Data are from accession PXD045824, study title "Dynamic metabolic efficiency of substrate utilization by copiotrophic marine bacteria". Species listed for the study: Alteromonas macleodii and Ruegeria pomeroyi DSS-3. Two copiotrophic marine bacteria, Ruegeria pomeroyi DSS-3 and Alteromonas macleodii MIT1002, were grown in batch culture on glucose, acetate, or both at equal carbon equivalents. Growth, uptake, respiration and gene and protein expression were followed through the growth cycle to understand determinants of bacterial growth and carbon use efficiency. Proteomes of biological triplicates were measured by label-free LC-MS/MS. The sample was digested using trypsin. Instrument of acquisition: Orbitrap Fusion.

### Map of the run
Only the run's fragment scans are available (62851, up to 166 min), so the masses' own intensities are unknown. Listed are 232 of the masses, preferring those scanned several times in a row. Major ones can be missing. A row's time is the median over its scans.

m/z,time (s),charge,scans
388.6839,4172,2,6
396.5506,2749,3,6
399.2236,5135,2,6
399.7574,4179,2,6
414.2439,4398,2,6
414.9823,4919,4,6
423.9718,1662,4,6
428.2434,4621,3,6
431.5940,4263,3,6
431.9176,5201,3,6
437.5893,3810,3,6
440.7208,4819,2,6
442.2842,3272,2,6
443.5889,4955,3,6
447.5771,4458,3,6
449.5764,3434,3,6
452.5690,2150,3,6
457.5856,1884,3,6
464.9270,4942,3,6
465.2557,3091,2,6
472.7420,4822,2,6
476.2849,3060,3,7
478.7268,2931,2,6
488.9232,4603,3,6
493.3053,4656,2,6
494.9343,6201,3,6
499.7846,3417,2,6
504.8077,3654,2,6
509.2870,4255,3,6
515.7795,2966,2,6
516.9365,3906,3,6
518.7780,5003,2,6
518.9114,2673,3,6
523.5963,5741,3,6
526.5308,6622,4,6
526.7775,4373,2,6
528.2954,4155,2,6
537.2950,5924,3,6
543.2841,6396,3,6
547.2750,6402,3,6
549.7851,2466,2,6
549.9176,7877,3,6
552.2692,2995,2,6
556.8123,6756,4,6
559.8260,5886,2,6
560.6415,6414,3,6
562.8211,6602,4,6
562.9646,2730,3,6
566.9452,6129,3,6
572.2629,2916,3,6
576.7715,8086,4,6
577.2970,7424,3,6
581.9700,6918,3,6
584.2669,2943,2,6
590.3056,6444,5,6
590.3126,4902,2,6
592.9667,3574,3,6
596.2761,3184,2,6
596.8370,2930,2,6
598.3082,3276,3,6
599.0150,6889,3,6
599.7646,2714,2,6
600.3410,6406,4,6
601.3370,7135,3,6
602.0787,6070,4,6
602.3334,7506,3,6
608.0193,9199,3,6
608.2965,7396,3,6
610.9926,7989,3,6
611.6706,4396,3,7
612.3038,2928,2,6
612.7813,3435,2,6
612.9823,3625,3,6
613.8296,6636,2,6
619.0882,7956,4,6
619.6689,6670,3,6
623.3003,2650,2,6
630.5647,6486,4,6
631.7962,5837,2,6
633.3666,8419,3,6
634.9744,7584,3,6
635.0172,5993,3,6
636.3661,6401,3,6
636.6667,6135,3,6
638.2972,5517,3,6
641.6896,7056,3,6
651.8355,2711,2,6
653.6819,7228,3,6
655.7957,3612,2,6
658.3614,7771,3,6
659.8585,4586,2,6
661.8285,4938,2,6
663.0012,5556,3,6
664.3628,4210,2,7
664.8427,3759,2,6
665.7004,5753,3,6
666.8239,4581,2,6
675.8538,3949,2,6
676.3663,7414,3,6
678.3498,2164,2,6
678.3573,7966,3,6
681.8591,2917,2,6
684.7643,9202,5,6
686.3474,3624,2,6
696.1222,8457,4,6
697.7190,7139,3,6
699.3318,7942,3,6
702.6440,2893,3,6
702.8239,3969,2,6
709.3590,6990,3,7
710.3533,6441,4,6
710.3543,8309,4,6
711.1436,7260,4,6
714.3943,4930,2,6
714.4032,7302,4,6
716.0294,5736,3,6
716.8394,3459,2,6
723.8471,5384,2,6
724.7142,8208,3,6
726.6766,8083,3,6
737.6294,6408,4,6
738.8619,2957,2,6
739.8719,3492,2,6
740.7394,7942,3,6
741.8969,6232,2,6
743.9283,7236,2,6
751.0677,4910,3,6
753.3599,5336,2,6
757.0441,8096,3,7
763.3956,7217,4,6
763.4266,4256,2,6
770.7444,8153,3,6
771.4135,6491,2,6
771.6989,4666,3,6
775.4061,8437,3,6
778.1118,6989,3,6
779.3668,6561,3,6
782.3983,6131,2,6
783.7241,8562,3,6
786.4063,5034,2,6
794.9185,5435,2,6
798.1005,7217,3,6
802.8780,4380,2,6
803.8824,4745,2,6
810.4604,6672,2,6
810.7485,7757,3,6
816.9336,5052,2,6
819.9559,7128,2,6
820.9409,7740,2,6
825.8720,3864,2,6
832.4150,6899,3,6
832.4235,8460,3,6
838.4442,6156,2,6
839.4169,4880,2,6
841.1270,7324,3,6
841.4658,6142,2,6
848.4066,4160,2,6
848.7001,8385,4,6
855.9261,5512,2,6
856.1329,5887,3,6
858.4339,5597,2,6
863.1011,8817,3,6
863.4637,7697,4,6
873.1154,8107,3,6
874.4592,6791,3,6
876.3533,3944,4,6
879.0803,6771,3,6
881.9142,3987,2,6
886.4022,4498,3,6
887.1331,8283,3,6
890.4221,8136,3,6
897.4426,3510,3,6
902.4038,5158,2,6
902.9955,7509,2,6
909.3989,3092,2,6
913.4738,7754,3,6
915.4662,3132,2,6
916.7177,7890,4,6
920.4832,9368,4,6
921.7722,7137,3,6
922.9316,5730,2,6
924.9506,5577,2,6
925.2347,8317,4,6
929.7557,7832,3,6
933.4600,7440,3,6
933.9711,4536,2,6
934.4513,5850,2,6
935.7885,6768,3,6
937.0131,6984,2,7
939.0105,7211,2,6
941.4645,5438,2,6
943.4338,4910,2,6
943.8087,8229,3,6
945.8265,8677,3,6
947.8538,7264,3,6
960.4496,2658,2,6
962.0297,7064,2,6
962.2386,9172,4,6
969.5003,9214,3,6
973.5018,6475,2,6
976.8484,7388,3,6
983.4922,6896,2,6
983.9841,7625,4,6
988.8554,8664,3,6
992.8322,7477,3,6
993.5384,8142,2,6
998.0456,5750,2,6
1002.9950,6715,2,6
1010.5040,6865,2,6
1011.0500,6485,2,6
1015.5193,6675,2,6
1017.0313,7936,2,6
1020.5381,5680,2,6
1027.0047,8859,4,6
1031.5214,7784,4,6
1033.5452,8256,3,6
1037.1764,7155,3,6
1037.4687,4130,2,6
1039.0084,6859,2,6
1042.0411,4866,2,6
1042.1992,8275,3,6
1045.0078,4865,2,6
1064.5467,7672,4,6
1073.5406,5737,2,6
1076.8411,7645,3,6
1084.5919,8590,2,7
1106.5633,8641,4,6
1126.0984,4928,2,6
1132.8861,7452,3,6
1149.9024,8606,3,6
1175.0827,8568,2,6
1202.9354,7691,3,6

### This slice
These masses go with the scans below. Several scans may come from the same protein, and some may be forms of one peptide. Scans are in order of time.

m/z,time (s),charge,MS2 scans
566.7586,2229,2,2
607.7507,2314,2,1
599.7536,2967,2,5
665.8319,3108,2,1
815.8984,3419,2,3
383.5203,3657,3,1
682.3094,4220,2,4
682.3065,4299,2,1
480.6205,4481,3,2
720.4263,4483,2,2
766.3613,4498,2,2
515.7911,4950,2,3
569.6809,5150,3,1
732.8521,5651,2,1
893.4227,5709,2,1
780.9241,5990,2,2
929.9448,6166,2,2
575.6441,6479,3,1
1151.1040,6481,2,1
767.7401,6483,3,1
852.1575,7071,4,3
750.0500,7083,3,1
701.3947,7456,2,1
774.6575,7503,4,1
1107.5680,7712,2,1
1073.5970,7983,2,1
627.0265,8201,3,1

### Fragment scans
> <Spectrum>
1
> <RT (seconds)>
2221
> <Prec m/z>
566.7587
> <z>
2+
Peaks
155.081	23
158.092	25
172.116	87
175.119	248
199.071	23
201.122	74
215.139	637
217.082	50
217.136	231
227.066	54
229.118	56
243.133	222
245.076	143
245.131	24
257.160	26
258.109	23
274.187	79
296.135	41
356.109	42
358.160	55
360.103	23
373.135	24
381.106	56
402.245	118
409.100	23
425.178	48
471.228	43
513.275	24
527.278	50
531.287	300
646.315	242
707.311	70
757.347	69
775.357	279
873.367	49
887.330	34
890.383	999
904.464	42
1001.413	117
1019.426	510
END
Proposed sequence: IEDEDEQVR (prob. 0.99)
Source protein: Carbonic anhydrase (SPO3715, Q5LM49)
Assigned peaks:
mz,ion
158.092,y1-NH3
175.119,y1
215.139,a2
217.082,int ED-CO
227.066,int ED-H2O
243.133,b2
245.076,int ED
257.160,y2-NH3
258.109,int EQ
274.187,y2
358.160,b3
360.103,int DED
373.135,int DEQ
402.245,y3
513.275,y4-H2O
531.287,y4
646.315,y5
757.347,y6-H2O
775.357,y6
890.383,y7
1001.413,y8-H2O
1019.426,y8

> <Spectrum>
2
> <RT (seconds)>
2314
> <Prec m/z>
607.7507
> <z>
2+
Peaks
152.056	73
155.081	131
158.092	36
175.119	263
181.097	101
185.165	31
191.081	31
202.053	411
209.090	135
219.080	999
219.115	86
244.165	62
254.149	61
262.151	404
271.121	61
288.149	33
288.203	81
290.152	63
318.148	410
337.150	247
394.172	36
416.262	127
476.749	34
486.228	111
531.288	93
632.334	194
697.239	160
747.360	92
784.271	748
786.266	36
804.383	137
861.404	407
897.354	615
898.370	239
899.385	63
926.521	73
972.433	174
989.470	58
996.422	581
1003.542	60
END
Proposed sequence: AM[Oxidation]VISC[Carbamidomethyl]C[Carbamidomethyl]DSR (prob. 0.99)
Source protein: Carbonic anhydrase (SPO3715, Q5LM49)
Assigned peaks:
mz,ion
155.081,b2-CH4SO
158.092,y1-NH3
175.119,y1
219.080,b2
254.149,b3-CH4SO
262.151,y2
290.152,a3
318.148,b3
697.239,y5
784.271,y6
897.354,y7
996.422,y8
Likely co-fragmented peptide: EPQGGDTDQLR/2 at m/z 608.28, with y2 288.203, y3 416.262, y4 531.288, y5 632.334, y6 747.360, y7 804.383, y8 861.404, y9 989.470

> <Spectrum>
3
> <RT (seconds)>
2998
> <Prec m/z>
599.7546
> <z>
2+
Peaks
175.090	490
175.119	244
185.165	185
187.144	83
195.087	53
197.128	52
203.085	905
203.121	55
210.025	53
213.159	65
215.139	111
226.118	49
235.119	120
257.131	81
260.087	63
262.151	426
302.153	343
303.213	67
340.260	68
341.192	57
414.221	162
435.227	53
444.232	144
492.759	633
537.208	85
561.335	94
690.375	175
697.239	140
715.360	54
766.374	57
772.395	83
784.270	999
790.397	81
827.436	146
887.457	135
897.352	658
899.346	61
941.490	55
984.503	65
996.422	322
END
Against scan 2, the neutral mass is about 15.99 Da lighter. Recurring here: scan 2's y1, y2, y5, y6, y7 and y8. Shifted by that mass: that scan's b2 to 203.085, b3 to 302.153.
Proposed sequence: AMVISC[Carbamidomethyl]C[Carbamidomethyl]DSR (prob. 0.99)
Source protein: Carbonic anhydrase (SPO3715, Q5LM49)
Assigned peaks:
mz,ion
175.090,a2
175.119,y1
185.165,int VI-CO
203.085,b2
213.159,int VI
262.151,y2
302.153,b3
537.208,y4
697.239,y5
784.270,y6
897.352,y7
996.422,y8

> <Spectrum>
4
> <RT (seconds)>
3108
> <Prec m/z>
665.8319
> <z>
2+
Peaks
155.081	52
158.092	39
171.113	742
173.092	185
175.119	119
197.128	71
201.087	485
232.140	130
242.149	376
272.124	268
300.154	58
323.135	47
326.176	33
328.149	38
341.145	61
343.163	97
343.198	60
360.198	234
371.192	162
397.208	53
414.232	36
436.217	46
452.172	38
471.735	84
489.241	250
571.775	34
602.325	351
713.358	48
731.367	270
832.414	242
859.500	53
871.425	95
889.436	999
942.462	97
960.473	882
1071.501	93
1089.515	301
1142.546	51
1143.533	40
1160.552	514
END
Proposed sequence: AVAEAGTELEQGR (prob. 0.99)
Source protein: Zinc uptake regulation protein (zur, Q5LUR7)
Assigned peaks:
mz,ion
158.092,y1-NH3
171.113,b2
173.092,int AE-CO
175.119,y1
201.087,int AE
232.140,y2
242.149,b3
272.124,int AEA
300.154,int VAE
343.198,a4
360.198,y3
371.192,b4
436.217,y8-H2O^2
471.735,y9-H2O^2
489.241,y4
571.775,y11-H2O^2
602.325,y5
713.358,y6-H2O
731.367,y6
832.414,y7
871.425,y8-H2O
889.436,y8
942.462,y9-H2O
960.473,y9
1071.501,y10-H2O
1089.515,y10
1142.546,y11-H2O
1143.533,y11-NH3
1160.552,y11

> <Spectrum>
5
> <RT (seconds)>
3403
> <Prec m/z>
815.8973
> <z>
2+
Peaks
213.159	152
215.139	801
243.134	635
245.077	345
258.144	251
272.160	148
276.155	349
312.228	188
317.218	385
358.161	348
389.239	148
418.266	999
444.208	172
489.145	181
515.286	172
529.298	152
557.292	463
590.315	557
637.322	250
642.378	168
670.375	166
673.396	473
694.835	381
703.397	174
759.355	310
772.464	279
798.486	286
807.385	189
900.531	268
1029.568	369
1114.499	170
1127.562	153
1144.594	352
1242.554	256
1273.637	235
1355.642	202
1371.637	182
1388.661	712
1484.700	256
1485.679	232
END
Compared with scan 1, the neutral mass is about 498.28 Da heavier. Recurring here: scan 1's b2 and b3. Shifted by that mass: that scan's y1 to 673.396 (y5 here), y2 to 772.464 (y6 here), y3 to 900.531 (y7 here), y4 to 1029.568 (y8 here), y5 to 1144.594 (y9 here).
Proposed sequence: IEDEDEQVRQLEK (prob. 0.99)
Source protein: Carbonic anhydrase (SPO3715, Q5LM49)
Assigned peaks:
mz,ion
215.139,a2
243.134,b2
245.077,int ED
258.144,y2-H2O
276.155,y2
358.161,b3
389.239,y3
489.145,int EDED
515.286,y8^2
637.322,y10^2
673.396,y5
694.835,y11^2
759.355,y12^2
772.464,y6
807.385,parent-NH3^2
900.531,y7
1029.568,y8
1114.499,b9
1127.562,y9-NH3
1144.594,y9
1242.554,b10
1273.637,y10
1355.642,b11
1371.637,y11-NH3
1388.661,y11

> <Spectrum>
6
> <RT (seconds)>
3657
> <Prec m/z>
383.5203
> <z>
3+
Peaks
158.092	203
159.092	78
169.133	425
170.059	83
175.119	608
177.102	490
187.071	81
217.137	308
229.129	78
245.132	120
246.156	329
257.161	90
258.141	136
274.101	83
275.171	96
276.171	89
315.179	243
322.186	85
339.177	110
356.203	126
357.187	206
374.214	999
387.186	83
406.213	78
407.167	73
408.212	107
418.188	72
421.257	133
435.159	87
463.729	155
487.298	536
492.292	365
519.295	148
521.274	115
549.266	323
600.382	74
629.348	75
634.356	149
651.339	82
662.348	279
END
Proposed sequence: GFEGEHAVFR (prob. 0.99)
Source protein: Adenylate/guanylate cyclase (SPO2978, Q5LP72)
Assigned peaks:
mz,ion
158.092,y1-NH3
175.119,y1
177.102,a2
315.179,y5^2
322.186,y2
408.212,y7^2
421.257,y3
463.729,y8-H2O^2
492.292,y4
629.348,y5
Likely co-fragmented peptide: KFSGELLQAR/3 at m/z 383.55, with y2 246.156, b2 276.171, y3 374.214, y4 487.298, b5 549.266, y5 600.382, b6 662.348

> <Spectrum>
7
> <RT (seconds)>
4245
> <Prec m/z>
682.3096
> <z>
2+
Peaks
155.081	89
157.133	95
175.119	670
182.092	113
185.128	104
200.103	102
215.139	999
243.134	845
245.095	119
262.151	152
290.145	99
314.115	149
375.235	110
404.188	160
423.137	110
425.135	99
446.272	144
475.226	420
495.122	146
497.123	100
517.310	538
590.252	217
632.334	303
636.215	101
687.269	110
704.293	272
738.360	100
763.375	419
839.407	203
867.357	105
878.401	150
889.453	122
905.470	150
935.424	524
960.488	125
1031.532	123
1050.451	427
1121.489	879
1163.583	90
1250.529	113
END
Proposed sequence: LEADGDMDAALSR (prob. 0.99)
Source protein: Corrinoid adenosyltransferase (SPO0722, Q5LVH9)
Assigned peaks:
mz,ion
157.133,int AL-CO
175.119,y1
185.128,int AL
215.139,a2
243.134,b2
262.151,y2
375.235,y3
446.272,y4
517.310,y5
632.334,y6
763.375,y7
878.401,y8
935.424,y9
1050.451,y10
1121.489,y11
1250.529,y12

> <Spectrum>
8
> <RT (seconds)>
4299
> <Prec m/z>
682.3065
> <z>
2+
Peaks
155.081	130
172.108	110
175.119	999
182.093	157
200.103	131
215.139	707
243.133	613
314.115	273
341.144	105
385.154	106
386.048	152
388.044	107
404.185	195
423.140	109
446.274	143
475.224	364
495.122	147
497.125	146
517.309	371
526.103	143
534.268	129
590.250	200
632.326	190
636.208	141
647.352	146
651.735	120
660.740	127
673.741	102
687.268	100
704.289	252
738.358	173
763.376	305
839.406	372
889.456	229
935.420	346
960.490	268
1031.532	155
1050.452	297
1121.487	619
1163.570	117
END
The same precursor as scan 7. The peaks in common include that scan's b2, y1, y4, y5, y7, y9, y10 and y11.
Proposed sequence: LEADGDMDAALSR (prob. 0.90)
Source protein: Corrinoid adenosyltransferase (SPO0722, Q5LVH9)
Assigned peaks:
mz,ion
175.119,y1
215.139,a2
243.133,b2
446.274,y4
517.309,y5
763.376,y7
935.420,y9
1050.452,y10
1121.487,y11
Likely co-fragmented peptide: QAMAANQLMVER/2 at m/z 681.33, with b2 200.103, y4 534.268, y5 647.352, y7 889.456, y8 960.490, y9 1031.532

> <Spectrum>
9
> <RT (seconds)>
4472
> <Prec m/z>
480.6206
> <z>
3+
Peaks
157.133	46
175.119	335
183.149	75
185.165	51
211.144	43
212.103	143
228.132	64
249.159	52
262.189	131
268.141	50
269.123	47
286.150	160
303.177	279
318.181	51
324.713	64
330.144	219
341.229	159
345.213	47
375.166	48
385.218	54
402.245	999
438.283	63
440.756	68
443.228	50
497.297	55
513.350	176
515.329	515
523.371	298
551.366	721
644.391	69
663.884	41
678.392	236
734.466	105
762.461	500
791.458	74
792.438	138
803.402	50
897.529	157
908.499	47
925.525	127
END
Proposed sequence: LARPLPNYLVQR (prob. 0.99)
Source protein: Carbonic anhydrase (SPO3715, Q5LM49)
Assigned peaks:
mz,ion
157.133,a2
175.119,y1
183.149,int PL-CO
211.144,int PL
212.103,int PN
228.132,int VQ
286.150,y2-NH3
303.177,y2
324.713,b6^2
341.229,b3
375.166,int PNY
385.218,y3-NH3
402.245,y3
438.283,b4
515.329,y4
523.371,a5
551.366,b5
663.884,y11^2
678.392,y5
734.466,a7
762.461,b7
792.438,y6
897.529,a8
908.499,b8-NH3
925.525,b8

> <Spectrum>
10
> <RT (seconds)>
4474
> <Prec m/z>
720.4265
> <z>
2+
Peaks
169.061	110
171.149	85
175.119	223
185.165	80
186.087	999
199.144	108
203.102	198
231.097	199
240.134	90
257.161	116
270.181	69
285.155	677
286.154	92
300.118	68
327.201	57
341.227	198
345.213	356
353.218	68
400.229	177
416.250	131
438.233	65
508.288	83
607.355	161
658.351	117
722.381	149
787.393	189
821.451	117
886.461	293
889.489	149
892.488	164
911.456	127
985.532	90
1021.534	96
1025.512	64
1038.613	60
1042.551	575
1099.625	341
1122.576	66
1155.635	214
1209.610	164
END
Proposed sequence: LARPLPNYLVQR (prob. 0.90)
Source protein: Carbonic anhydrase (SPO3715, Q5LM49)
Assigned peaks:
mz,ion
175.119,y1
286.154,y2-NH3
341.227,b3
889.489,y7
1038.613,b9
1099.625,y9
Likely co-fragmented peptide: ANVIGVVENQAPTK/2 at m/z 720.40, with b2 186.087, b3 285.155, y3 345.213, y4 416.250, y6 658.351, y7 787.393, y8 886.461, y9 985.532, y10 1042.551, y11 1155.635

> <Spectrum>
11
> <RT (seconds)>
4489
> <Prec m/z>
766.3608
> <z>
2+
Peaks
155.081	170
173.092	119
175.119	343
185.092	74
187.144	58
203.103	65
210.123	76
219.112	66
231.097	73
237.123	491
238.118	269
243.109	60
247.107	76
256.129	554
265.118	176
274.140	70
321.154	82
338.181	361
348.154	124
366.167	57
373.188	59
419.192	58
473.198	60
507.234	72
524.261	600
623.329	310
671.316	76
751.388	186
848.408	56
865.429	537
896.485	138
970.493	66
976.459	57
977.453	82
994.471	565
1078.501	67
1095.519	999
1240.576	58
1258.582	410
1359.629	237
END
Proposed sequence: ATTYTENQVWYR (prob. 0.99)
Source protein: Carbonic anhydrase (SPO3715, Q5LM49)
Assigned peaks:
mz,ion
155.081,b2-H2O
173.092,b2
175.119,y1
185.092,int TT-H2O
203.103,int TT
231.097,int TE
237.123,int TY-CO
243.109,int NQ
247.107,int TY-H2O
256.129,b3-H2O
265.118,int TY
274.140,b3
321.154,y2-NH3
338.181,y2
348.154,int TTY-H2O
366.167,int TTY
419.192,b4-H2O
473.198,int TENQ
507.234,y3-NH3
524.261,y3
623.329,y4
671.316,y10-H2O^2
751.388,y5
848.408,y6-NH3
865.429,y6
976.459,y7-H2O
977.453,y7-NH3
994.471,y7
1078.501,y8-NH3
1095.519,y8
1240.576,y9-H2O
1258.582,y9
1359.629,y10

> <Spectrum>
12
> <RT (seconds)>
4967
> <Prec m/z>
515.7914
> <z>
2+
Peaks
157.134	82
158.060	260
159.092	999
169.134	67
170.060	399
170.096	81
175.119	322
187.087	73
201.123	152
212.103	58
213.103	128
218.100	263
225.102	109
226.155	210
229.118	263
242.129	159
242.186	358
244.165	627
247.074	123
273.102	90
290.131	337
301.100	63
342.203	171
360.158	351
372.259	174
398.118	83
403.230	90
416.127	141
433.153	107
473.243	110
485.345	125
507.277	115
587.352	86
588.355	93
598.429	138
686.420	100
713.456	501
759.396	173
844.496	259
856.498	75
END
Proposed sequence: WMDILKPK (prob. 0.99)
Source protein: Carbonic anhydrase (SPO3715, Q5LM49)
Assigned peaks:
mz,ion
159.092,immonium W
201.123,int DI-CO
226.155,y2-H2O
229.118,int DI
242.186,int LK
244.165,y2
247.074,int MD
290.131,a2
342.203,int DIL
360.158,int MDI
372.259,y3
433.153,b3
473.243,int MDIL
485.345,y4
507.277,parent-NH3^2
598.429,y5
713.456,y6
844.496,y7

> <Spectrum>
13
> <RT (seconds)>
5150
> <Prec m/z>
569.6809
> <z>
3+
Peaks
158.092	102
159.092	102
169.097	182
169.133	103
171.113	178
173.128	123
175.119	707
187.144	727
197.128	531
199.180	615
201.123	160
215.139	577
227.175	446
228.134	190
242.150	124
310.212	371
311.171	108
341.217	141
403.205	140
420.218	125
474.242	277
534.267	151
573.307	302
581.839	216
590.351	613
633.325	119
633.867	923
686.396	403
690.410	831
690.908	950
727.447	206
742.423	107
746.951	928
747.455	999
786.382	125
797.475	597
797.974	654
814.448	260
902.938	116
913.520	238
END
Proposed sequence: ITLLSPAQRPIQITR (prob. 0.99)
Source protein: ATP-dependent helicase HrpB (hrpB, Q5LUT1)
Assigned peaks:
mz,ion
158.092,y1-NH3
169.097,int PA
173.128,int LS-CO
175.119,y1
187.144,a2
197.128,b2-H2O
199.180,int LL-CO
201.123,int LS
215.139,b2
227.175,int LL
242.150,int IQ
310.212,b3-H2O
581.839,y10-NH3^2
590.351,y10^2
633.867,y11^2
690.410,y12^2
690.908,y12^2 13C
727.447,y6
746.951,y13^2
747.455,y13^2 13C
797.475,y14^2
797.974,y14^2 13C

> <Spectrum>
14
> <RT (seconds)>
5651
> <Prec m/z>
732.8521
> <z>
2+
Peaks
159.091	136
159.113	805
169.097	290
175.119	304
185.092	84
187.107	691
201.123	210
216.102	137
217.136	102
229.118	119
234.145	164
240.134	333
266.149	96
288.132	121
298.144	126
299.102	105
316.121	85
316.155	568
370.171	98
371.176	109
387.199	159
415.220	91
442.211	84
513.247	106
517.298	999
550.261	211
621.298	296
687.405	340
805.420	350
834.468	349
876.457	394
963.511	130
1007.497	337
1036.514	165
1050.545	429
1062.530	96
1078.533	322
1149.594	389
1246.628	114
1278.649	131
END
Proposed sequence: MSPAAMAALAYPDR (prob. 0.99)
Source protein: ATP-dependent helicase HrpB (hrpB, Q5LUT1)
Assigned peaks:
mz,ion
175.119,y1
240.134,int PAA
370.171,y3-NH3
371.176,int PAAM
387.199,y3
442.211,int PAAMA
513.247,int PAAMAA
550.261,y4
621.298,y5
805.420,y7
876.457,y8
1007.497,y9
1078.533,y10
1246.628,y12
Likely co-fragmented peptide: SVEVSEFGLPSVSK/2 at m/z 732.88, with b2 187.107, y2 234.145, b4 415.220, y5 517.298, y7 687.405, y8 834.468, y9 963.511, y10 1050.545, y12 1278.649

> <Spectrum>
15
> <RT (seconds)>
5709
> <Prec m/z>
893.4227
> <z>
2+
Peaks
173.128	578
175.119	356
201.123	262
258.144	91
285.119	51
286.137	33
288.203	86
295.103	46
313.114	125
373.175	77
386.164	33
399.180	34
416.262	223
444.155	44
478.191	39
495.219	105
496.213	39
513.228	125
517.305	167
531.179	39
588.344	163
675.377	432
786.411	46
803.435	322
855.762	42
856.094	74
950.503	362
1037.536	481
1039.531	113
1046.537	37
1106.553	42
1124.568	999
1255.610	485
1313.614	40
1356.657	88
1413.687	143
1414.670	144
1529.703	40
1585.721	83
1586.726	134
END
Proposed sequence: SLGDGTMSSFQSATGALR (prob. 0.99)
Source protein: Adenylate/guanylate cyclase (SPO2978, Q5LP72)
Assigned peaks:
mz,ion
173.128,a2
175.119,y1
201.123,b2
258.144,b3
286.137,int LGD
288.203,y2
373.175,b4
416.262,y4
513.228,b6-H2O
517.305,y5
588.344,y6
675.377,y7
786.411,y8-NH3
803.435,y8
950.503,y9
1037.536,y10
1106.553,y11-H2O
1124.568,y11
1255.610,y12
1356.657,y13
1413.687,y14
1585.721,y16
1586.726,y16 13C

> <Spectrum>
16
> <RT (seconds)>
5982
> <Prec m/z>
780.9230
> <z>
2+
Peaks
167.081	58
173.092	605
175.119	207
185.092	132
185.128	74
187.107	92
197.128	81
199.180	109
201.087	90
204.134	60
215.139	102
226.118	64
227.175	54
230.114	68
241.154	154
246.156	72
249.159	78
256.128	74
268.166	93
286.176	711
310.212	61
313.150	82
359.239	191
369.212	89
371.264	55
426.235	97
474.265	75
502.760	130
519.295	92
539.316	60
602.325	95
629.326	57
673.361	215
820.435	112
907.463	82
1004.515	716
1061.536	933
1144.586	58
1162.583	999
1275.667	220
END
Proposed sequence: TALLTGPSFAQDIAR (prob. 0.99)
Source protein: Glycerol-3-phosphate dehydrogenase [NAD(P)+] (gpsA, Q5LLR6)
Assigned peaks:
mz,ion
167.081,int PS-H2O
173.092,b2
175.119,y1
185.092,int PS
185.128,int AL
197.128,int LT-H2O
199.180,int LL-CO
215.139,int LT
227.175,int LL
246.156,y2
256.128,int TGP
268.166,b3-H2O
286.176,b3
359.239,y3
369.212,int LTGP
474.265,y4
502.760,y9^2
539.316,b6-H2O
602.325,y5
629.326,y12-H2O^2
673.361,y6
820.435,y7
907.463,y8
1004.515,y9
1061.536,y10
1162.583,y11
1275.667,y12

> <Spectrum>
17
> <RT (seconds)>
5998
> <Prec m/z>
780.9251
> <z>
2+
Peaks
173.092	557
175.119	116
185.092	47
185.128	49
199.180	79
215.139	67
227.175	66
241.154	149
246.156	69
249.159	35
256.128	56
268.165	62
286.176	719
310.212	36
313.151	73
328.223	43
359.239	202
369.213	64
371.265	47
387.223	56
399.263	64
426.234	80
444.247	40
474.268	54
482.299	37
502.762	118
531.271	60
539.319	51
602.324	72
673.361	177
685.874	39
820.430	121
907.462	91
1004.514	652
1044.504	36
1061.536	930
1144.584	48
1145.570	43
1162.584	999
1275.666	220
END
Same precursor as scan 16 and at about the same time. The peaks in common include that scan's y6, y7, y8, y9, y9^2, y10, y11 and y12.
Proposed sequence: TALLTGPSFAQDIAR (prob. 0.99)
Source protein: Glycerol-3-phosphate dehydrogenase [NAD(P)+] (gpsA, Q5LLR6)
Assigned peaks:
mz,ion
173.092,b2
175.119,y1
185.092,int PS
185.128,int AL
199.180,int LL-CO
215.139,int LT
227.175,int LL
246.156,y2
256.128,int TGP
268.165,b3-H2O
286.176,b3
310.212,int LLT-H2O
328.223,int LLT
359.239,y3
369.213,int LTGP
371.265,a4
399.263,b4
474.268,y4
482.299,b5-H2O
502.762,y9^2
531.271,y10^2
539.319,b6-H2O
602.324,y5
673.361,y6
685.874,y13-H2O^2
820.430,y7
907.462,y8
1004.514,y9
1044.504,y10-NH3
1061.536,y10
1162.584,y11
1275.666,y12

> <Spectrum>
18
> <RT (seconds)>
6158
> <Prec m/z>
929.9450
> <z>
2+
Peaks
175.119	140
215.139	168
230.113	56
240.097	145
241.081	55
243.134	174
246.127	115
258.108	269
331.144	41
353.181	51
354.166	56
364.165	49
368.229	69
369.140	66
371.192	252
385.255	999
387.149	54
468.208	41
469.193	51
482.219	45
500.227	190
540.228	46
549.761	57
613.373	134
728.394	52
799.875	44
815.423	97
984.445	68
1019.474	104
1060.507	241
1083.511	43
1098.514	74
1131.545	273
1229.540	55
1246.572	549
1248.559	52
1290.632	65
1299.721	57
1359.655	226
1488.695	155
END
Proposed sequence: LEQEIDAMNSDLDPLR (prob. 0.99)
Source protein: Corrinoid adenosyltransferase (SPO0722, Q5LVH9)
Assigned peaks:
mz,ion
175.119,y1
215.139,a2
230.113,int EQ-CO
240.097,int EQ-H2O
243.134,b2
258.108,int EQ
353.181,b3-H2O
354.166,b3-NH3
368.229,y3-NH3
369.140,int EQE-H2O
371.192,b3
385.255,y3
387.149,int EQE
482.219,b4-H2O
728.394,y6
799.875,y14-H2O^2
815.423,y7
1060.507,y9
1131.545,y10
1229.540,y11-NH3
1246.572,y11
1359.655,y12
1488.695,y13

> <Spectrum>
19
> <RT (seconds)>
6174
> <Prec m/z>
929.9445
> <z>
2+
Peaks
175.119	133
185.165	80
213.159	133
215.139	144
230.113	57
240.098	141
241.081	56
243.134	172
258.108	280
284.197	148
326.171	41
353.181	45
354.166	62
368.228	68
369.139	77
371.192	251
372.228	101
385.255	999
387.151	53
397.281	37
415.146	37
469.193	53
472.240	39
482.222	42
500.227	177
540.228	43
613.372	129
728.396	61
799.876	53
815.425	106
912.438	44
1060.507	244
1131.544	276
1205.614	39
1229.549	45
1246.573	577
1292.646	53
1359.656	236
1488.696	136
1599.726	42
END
Same precursor as scan 18 and at about the same time. Recurring here: scan 18's y3, y6, y7, y9, y10, y11, y12 and y13.
Proposed sequence: LEQEIDAMNSDLDPLR (prob. 0.99)
Source protein: Corrinoid adenosyltransferase (SPO0722, Q5LVH9)
Assigned peaks:
mz,ion
175.119,y1
215.139,a2
230.113,int EQ-CO
240.098,int EQ-H2O
243.134,b2
258.108,int EQ
326.171,int LDP
353.181,b3-H2O
354.166,b3-NH3
368.228,y3-NH3
369.139,int EQE-H2O
371.192,b3
385.255,y3
387.151,int EQE
482.222,b4-H2O
613.372,y5
728.396,y6
799.876,y14-H2O^2
815.425,y7
912.438,y8-NH3
1060.507,y9
1131.544,y10
1229.549,y11-NH3
1246.573,y11
1359.656,y12
1488.696,y13
1599.726,y14-NH3

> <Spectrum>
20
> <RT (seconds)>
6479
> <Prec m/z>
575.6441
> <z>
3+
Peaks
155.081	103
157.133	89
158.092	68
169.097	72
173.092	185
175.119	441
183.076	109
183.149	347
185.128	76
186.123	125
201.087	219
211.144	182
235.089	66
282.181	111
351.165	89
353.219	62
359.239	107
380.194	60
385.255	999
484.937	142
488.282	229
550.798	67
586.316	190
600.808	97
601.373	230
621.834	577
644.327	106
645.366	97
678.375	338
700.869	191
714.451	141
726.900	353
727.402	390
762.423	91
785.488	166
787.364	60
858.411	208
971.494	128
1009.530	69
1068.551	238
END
Proposed sequence: EAAPLAALMAERDPLR picked at isotope +1 (prob. 0.99)
Source protein: ATP-dependent helicase HrpB (hrpB, Q5LUT1)
Assigned peaks:
mz,ion
157.133,int LA-CO
158.092,y1-NH3
169.097,int AP
173.092,a2
175.119,y1
183.076,b2-H2O
183.149,int PL-CO
185.128,int LA
201.087,b2
211.144,int PL
282.181,int APL
351.165,b4-H2O
353.219,int AAPL
385.255,y3
484.937,y13^3
550.798,y9^2
586.316,y10^2
621.834,y11^2
678.375,y12^2
726.900,y13^2
727.402,y13^2 13C
762.423,y14^2

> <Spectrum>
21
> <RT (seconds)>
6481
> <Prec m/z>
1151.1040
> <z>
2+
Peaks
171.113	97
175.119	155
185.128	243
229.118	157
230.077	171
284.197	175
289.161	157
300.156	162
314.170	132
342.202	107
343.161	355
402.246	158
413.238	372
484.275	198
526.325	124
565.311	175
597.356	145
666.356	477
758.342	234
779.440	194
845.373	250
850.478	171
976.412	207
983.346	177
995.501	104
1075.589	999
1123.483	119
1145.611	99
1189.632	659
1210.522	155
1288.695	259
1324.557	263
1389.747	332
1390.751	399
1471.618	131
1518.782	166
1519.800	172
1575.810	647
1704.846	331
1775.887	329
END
Proposed sequence: LAVELAEGETVNPQAITYLNR (prob. 0.99)
Source protein: Corrinoid adenosyltransferase (SPO0722, Q5LVH9)
Assigned peaks:
mz,ion
171.113,int AV
175.119,y1
185.128,b2
229.118,int VE
284.197,b3
289.161,y2
300.156,int AVE
314.170,int ELA
342.202,int VEL
402.246,y3
413.238,b4
526.325,b5
565.311,y4
597.356,b6
666.356,y5
779.440,y6
850.478,y7
995.501,b10-H2O
1075.589,y9
1189.632,y10
1288.695,y11
1389.747,y12
1390.751,y12 13C
1518.782,y13
1575.810,y14
1704.846,y15
1775.887,y16

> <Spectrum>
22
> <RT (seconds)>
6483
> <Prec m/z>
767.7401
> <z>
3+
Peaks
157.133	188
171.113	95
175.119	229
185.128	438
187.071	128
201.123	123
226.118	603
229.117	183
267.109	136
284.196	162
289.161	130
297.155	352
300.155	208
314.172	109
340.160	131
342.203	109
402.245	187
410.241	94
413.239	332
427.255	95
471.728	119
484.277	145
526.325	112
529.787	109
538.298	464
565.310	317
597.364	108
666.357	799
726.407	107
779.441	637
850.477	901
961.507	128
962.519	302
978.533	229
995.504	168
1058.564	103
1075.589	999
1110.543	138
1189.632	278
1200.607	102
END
Same neutral mass as scan 21, at another charge and at about the same time. The peaks in common include scan 21's y2, y3, y4, y5, y6, y7, y9 and y10.
Proposed sequence: LAVELAEGETVNPQAITYLNR (prob. 0.99)
Source protein: Corrinoid adenosyltransferase (SPO0722, Q5LVH9)
Assigned peaks:
mz,ion
157.133,a2
171.113,int AV
175.119,y1
185.128,b2
187.071,int EG
201.123,int TV
226.118,int PQ
229.117,int VE
284.196,b3
289.161,y2
297.155,int PQA
300.155,int AVE
314.172,int ELA
340.160,int NPQ
342.203,int VEL
402.245,y3
410.241,int PQAI
413.239,b4
526.325,b5
529.787,y9-NH3^2
538.298,y9^2
565.310,y4
597.364,b6
666.357,y5
726.407,b7
779.441,y6
850.477,y7
961.507,y8-NH3
978.533,y8
995.504,b10-H2O
1058.564,y9-NH3
1075.589,y9
1189.632,y10

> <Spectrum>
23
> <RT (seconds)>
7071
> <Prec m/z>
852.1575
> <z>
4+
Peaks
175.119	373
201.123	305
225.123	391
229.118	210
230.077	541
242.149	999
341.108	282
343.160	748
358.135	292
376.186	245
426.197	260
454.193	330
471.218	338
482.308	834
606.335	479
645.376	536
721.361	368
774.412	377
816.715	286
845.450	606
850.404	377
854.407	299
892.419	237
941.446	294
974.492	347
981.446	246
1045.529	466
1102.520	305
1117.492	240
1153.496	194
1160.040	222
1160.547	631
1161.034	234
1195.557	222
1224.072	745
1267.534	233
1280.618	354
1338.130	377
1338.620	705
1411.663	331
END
Proposed sequence: IQNDLFDLGADLC[Carbamidomethyl]RPEMEKDAEAEYPPLR (prob. 0.99)
Source protein: Corrinoid adenosyltransferase (SPO0722, Q5LVH9)
Assigned peaks:
mz,ion
175.119,y1
201.123,int DL-CO
225.123,b2-NH3
229.118,int DL
230.077,int ND
242.149,b2
343.160,int NDL
358.135,int QND
376.186,int DLF
454.193,b4-NH3
471.218,b4
482.308,y4
645.376,y5
774.412,y6
845.450,y7
892.419,y23^3
941.446,y24^3
974.492,y8
1045.529,y9
1102.520,y18^2
1160.040,y19^2
1160.547,y10
1195.557,y20^2
1224.072,y21^2
1280.618,y22^2
1338.130,y23^2
1338.620,y23^2 13C
1411.663,y24^2

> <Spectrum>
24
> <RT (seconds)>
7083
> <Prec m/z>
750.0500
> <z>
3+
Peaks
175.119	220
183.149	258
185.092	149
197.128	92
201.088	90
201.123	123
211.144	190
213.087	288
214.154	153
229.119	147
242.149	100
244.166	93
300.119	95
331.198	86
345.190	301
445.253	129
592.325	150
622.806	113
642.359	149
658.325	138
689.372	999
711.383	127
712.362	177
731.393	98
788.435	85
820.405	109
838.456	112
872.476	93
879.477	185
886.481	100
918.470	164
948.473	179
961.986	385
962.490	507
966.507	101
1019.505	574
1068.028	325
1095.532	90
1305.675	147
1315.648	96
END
Proposed sequence: LPDSC[Carbamidomethyl]TLRPLFGAMPFAAQR (prob. 0.99)
Source protein: ATP-dependent helicase HrpB (hrpB, Q5LUT1)
Assigned peaks:
mz,ion
175.119,y1
183.149,a2
185.092,int PD-CO
211.144,b2
213.087,int PD
300.119,int PDS
345.190,y6^2
445.253,y4
592.325,y5
689.372,y6
731.393,y13^2
820.405,y7
838.456,y15^2
918.470,y16^2
948.473,y9
961.986,y17^2
962.490,y17^2 13C
1019.505,y18^2
1068.028,y19^2
1095.532,y10
1305.675,y12

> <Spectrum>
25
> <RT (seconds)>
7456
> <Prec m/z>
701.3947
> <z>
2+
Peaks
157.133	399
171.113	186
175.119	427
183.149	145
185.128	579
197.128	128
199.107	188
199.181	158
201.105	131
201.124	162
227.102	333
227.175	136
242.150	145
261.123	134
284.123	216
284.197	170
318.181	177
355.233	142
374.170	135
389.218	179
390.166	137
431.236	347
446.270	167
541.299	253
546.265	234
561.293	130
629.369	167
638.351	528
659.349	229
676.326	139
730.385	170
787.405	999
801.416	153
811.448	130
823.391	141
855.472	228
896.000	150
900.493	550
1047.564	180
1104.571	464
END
Proposed sequence: ALLGFLGAIDAQGR (prob. 0.99)
Source protein: ATP-dependent helicase HrpB (hrpB, Q5LUT1)
Assigned peaks:
mz,ion
157.133,a2
171.113,int LG
175.119,y1
185.128,b2
199.181,int LL-CO
227.175,int LL
242.150,int LGA
318.181,int LGF
355.233,b4
389.218,int FLGA
431.236,y4
546.265,y5
659.349,y6
730.385,y7
787.405,y8
900.493,y9
1047.564,y10
1104.571,y11
Likely co-fragmented peptide: LAVLQTVALDDLREEPGSAFDDALSR/4 at m/z 701.11, with b3 284.197, y4 446.270, y6 676.326, y7 823.391

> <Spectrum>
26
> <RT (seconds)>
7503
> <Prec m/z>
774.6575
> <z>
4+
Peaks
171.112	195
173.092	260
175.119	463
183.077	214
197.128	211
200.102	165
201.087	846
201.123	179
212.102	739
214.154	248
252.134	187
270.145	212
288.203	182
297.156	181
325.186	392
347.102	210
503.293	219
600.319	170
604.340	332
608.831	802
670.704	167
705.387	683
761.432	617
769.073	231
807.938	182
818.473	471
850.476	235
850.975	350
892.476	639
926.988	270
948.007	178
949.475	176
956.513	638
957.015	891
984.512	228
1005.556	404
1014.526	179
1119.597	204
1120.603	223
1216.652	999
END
Proposed sequence: GLPTALTLAC[Carbamidomethyl]ADPDLGRDLQAQLTTTNLR (prob. 0.90)
Source protein: Glycerol-3-phosphate dehydrogenase [NAD(P)+] (gpsA, Q5LLR6)
Assigned peaks:
mz,ion
171.112,b2
175.119,y1
252.134,int PTA-H2O
270.145,int PTA
288.203,y2
347.102,int C[Carbamidomethyl]AD
503.293,y4
604.340,y5
705.387,y6
818.473,y7
850.476,y15^2
850.975,y15^2 13C
948.007,y17-NH3^2
956.513,y17^2
957.015,y17^2 13C
Likely co-fragmented peptide: EAMPNLMTQMLLR/2 at m/z 774.39, with b2 201.087, y6 761.432, y7 892.476, y8 1005.556, y9 1119.597, y10 1216.652

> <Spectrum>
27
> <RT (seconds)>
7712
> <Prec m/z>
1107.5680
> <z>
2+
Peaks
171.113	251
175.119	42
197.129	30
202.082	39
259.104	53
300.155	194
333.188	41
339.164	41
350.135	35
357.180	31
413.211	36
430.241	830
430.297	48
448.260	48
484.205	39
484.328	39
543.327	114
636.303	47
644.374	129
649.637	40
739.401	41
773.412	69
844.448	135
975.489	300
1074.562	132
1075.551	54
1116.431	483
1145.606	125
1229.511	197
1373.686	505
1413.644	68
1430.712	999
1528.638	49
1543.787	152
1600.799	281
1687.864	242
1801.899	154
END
Proposed sequence: GIELNSGLGPMAVMAETLPGTR (prob. 0.99)
Source protein: Glycerol-3-phosphate dehydrogenase [NAD(P)+] (gpsA, Q5LLR6)
Assigned peaks:
mz,ion
171.113,b2
175.119,y1
202.082,int NS
259.104,int NSG
300.155,b3
333.188,y3
339.164,int ELN-H2O
357.180,int ELN
413.211,y4-NH3
430.241,y4
543.327,y5
644.374,y6
773.412,y7
844.448,y8
975.489,y9
1074.562,y10
1145.606,y11
1373.686,y13
1430.712,y14
1543.787,y15
1600.799,y16
1687.864,y17
1801.899,y18

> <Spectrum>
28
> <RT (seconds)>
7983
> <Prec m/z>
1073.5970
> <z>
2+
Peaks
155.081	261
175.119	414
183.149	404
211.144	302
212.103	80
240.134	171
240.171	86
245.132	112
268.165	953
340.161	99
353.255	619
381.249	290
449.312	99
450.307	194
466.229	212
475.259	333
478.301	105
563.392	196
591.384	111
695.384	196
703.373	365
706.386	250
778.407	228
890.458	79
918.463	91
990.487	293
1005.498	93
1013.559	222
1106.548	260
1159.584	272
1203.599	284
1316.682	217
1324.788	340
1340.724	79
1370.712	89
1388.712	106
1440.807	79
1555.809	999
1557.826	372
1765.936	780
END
Proposed sequence: LPGLPLPAALNVTADLDQATR (prob. 0.99)
Source protein: Glycerol-3-phosphate dehydrogenase [NAD(P)+] (gpsA, Q5LLR6)
Assigned peaks:
mz,ion
155.081,int PG
175.119,y1
183.149,a2
211.144,b2
240.134,int PAA
240.171,a3
268.165,b3
353.255,a4
381.249,b4
450.307,a5
475.259,y4
478.301,b5
563.392,a6
591.384,b6
703.373,y6
778.407,y15^2
990.487,y9
1203.599,y11
1316.682,y12
1555.809,y15
1765.936,y17
Likely co-fragmented peptide: AAELYFGQPDPAPGPVDIFQTSPDGFVIDR/3 at m/z 1073.86, with y6 706.386, y8 918.463, y9 1005.498, y10 1106.548

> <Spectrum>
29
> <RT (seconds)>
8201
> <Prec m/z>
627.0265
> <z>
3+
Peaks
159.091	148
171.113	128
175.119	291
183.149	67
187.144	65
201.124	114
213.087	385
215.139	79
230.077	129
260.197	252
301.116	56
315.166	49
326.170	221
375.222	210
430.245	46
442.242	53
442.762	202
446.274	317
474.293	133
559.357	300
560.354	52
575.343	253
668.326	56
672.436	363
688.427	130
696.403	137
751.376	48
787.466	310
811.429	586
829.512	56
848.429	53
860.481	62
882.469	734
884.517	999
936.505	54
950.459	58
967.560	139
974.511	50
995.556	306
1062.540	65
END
Proposed sequence: TRLPIDDALPDLISALR (prob. 0.99)
Source protein: ATP-dependent helicase HrpB (hrpB, Q5LUT1)
Assigned peaks:
mz,ion
175.119,y1
201.124,int IS
213.087,int PD
326.170,int PID
442.762,y8^2
446.274,y4
559.357,y5
672.436,y6
696.403,b6
787.466,y7
811.429,b7
882.469,b8
884.517,y8
967.560,a9
995.556,b9
Likely co-fragmented peptide: VADNITAMSDGNLTVDLK/3 at m/z 626.32, with b2 171.113, y2 260.197, y3 375.222, y4 474.293, y5 575.343, y6 688.427, y9 974.511

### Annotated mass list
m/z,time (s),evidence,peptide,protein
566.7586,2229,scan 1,IEDEDEQVR,Carbonic anhydrase (Q5LM49)
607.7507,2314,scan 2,AM[Oxidation]VISC[Carbamidomethyl]C[Carbamidomethyl]DSR,Carbonic anhydrase (Q5LM49)
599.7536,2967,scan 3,AMVISC[Carbamidomethyl]C[Carbamidomethyl]DSR,Carbonic anhydrase (Q5LM49)
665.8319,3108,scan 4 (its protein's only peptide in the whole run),AVAEAGTELEQGR,zur (rests on one peptide)
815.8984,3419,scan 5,IEDEDEQVRQLEK,Carbonic anhydrase (Q5LM49)
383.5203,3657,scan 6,GFEGEHAVFR,Adenylate/guanylate cyclase (Q5LP72)
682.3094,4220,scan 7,LEADGDMDAALSR,Corrinoid adenosyltransferase (Q5LVH9)
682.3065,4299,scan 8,LEADGDMDAALSR,Corrinoid adenosyltransferase (Q5LVH9)
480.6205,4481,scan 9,LARPLPNYLVQR,Carbonic anhydrase (Q5LM49)
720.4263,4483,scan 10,LARPLPNYLVQR,Carbonic anhydrase (Q5LM49)
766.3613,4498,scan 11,ATTYTENQVWYR,Carbonic anhydrase (Q5LM49)
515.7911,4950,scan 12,WMDILKPK,Carbonic anhydrase (Q5LM49)
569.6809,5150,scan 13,ITLLSPAQRPIQITR,hrpB
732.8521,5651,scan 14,MSPAAMAALAYPDR,hrpB
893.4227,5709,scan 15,SLGDGTMSSFQSATGALR,Adenylate/guanylate cyclase (Q5LP72)
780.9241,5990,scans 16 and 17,TALLTGPSFAQDIAR,gpsA
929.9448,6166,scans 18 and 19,LEQEIDAMNSDLDPLR,Corrinoid adenosyltransferase (Q5LVH9)
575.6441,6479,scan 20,EAAPLAALMAERDPLR picked at isotope +1,hrpB
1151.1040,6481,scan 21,LAVELAEGETVNPQAITYLNR,Corrinoid adenosyltransferase (Q5LVH9)
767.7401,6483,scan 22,LAVELAEGETVNPQAITYLNR,Corrinoid adenosyltransferase (Q5LVH9)
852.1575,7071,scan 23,IQNDLFDLGADLC[Carbamidomethyl]RPEMEKDAEAEYPPLR,Corrinoid adenosyltransferase (Q5LVH9)
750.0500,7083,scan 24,LPDSC[Carbamidomethyl]TLRPLFGAMPFAAQR,hrpB
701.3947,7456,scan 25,ALLGFLGAIDAQGR,hrpB
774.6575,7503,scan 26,GLPTALTLAC[Carbamidomethyl]ADPDLGRDLQAQLTTTNLR,gpsA
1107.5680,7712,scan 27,GIELNSGLGPMAVMAETLPGTR,gpsA
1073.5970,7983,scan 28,LPGLPLPAALNVTADLDQATR,gpsA
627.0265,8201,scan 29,TRLPIDDALPDLISALR,hrpB

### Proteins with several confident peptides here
- Scans 1, 2, 3, 5, 9, 10, 11 and 12: 6 peptides of Carbonic anhydrase (SPO3715, Q5LM49). These scans cover residues 3-14, 20-31, 42-51, 138-145 and 152-164 of its 216 residues.
- Scans 6 and 15: 2 peptides of Adenylate/guanylate cyclase (SPO2978, Q5LP72). These scans cover residues 206-223 and 305-314 of its 319 residues.
- Scans 7, 8, 18, 19, 21, 22 and 23: 4 peptides of Corrinoid adenosyltransferase (SPO0722, Q5LVH9). These scans cover residues 50-91, 100-115 and 142-162 of its 190 residues.
- Scans 13, 14, 20, 24, 25 and 29: 6 peptides of ATP-dependent helicase HrpB (hrpB, Q5LUT1). These scans cover residues 2-18, 240-259, 393-406, 433-448, 501-514 and 758-772 of its 816 residues.
- Scans 16, 17, 26, 27 and 28: 4 peptides of Glycerol-3-phosphate dehydrogenase [NAD(P)+] (gpsA, Q5LLR6). These scans cover residues 48-68 and 103-168 of its 320 residues.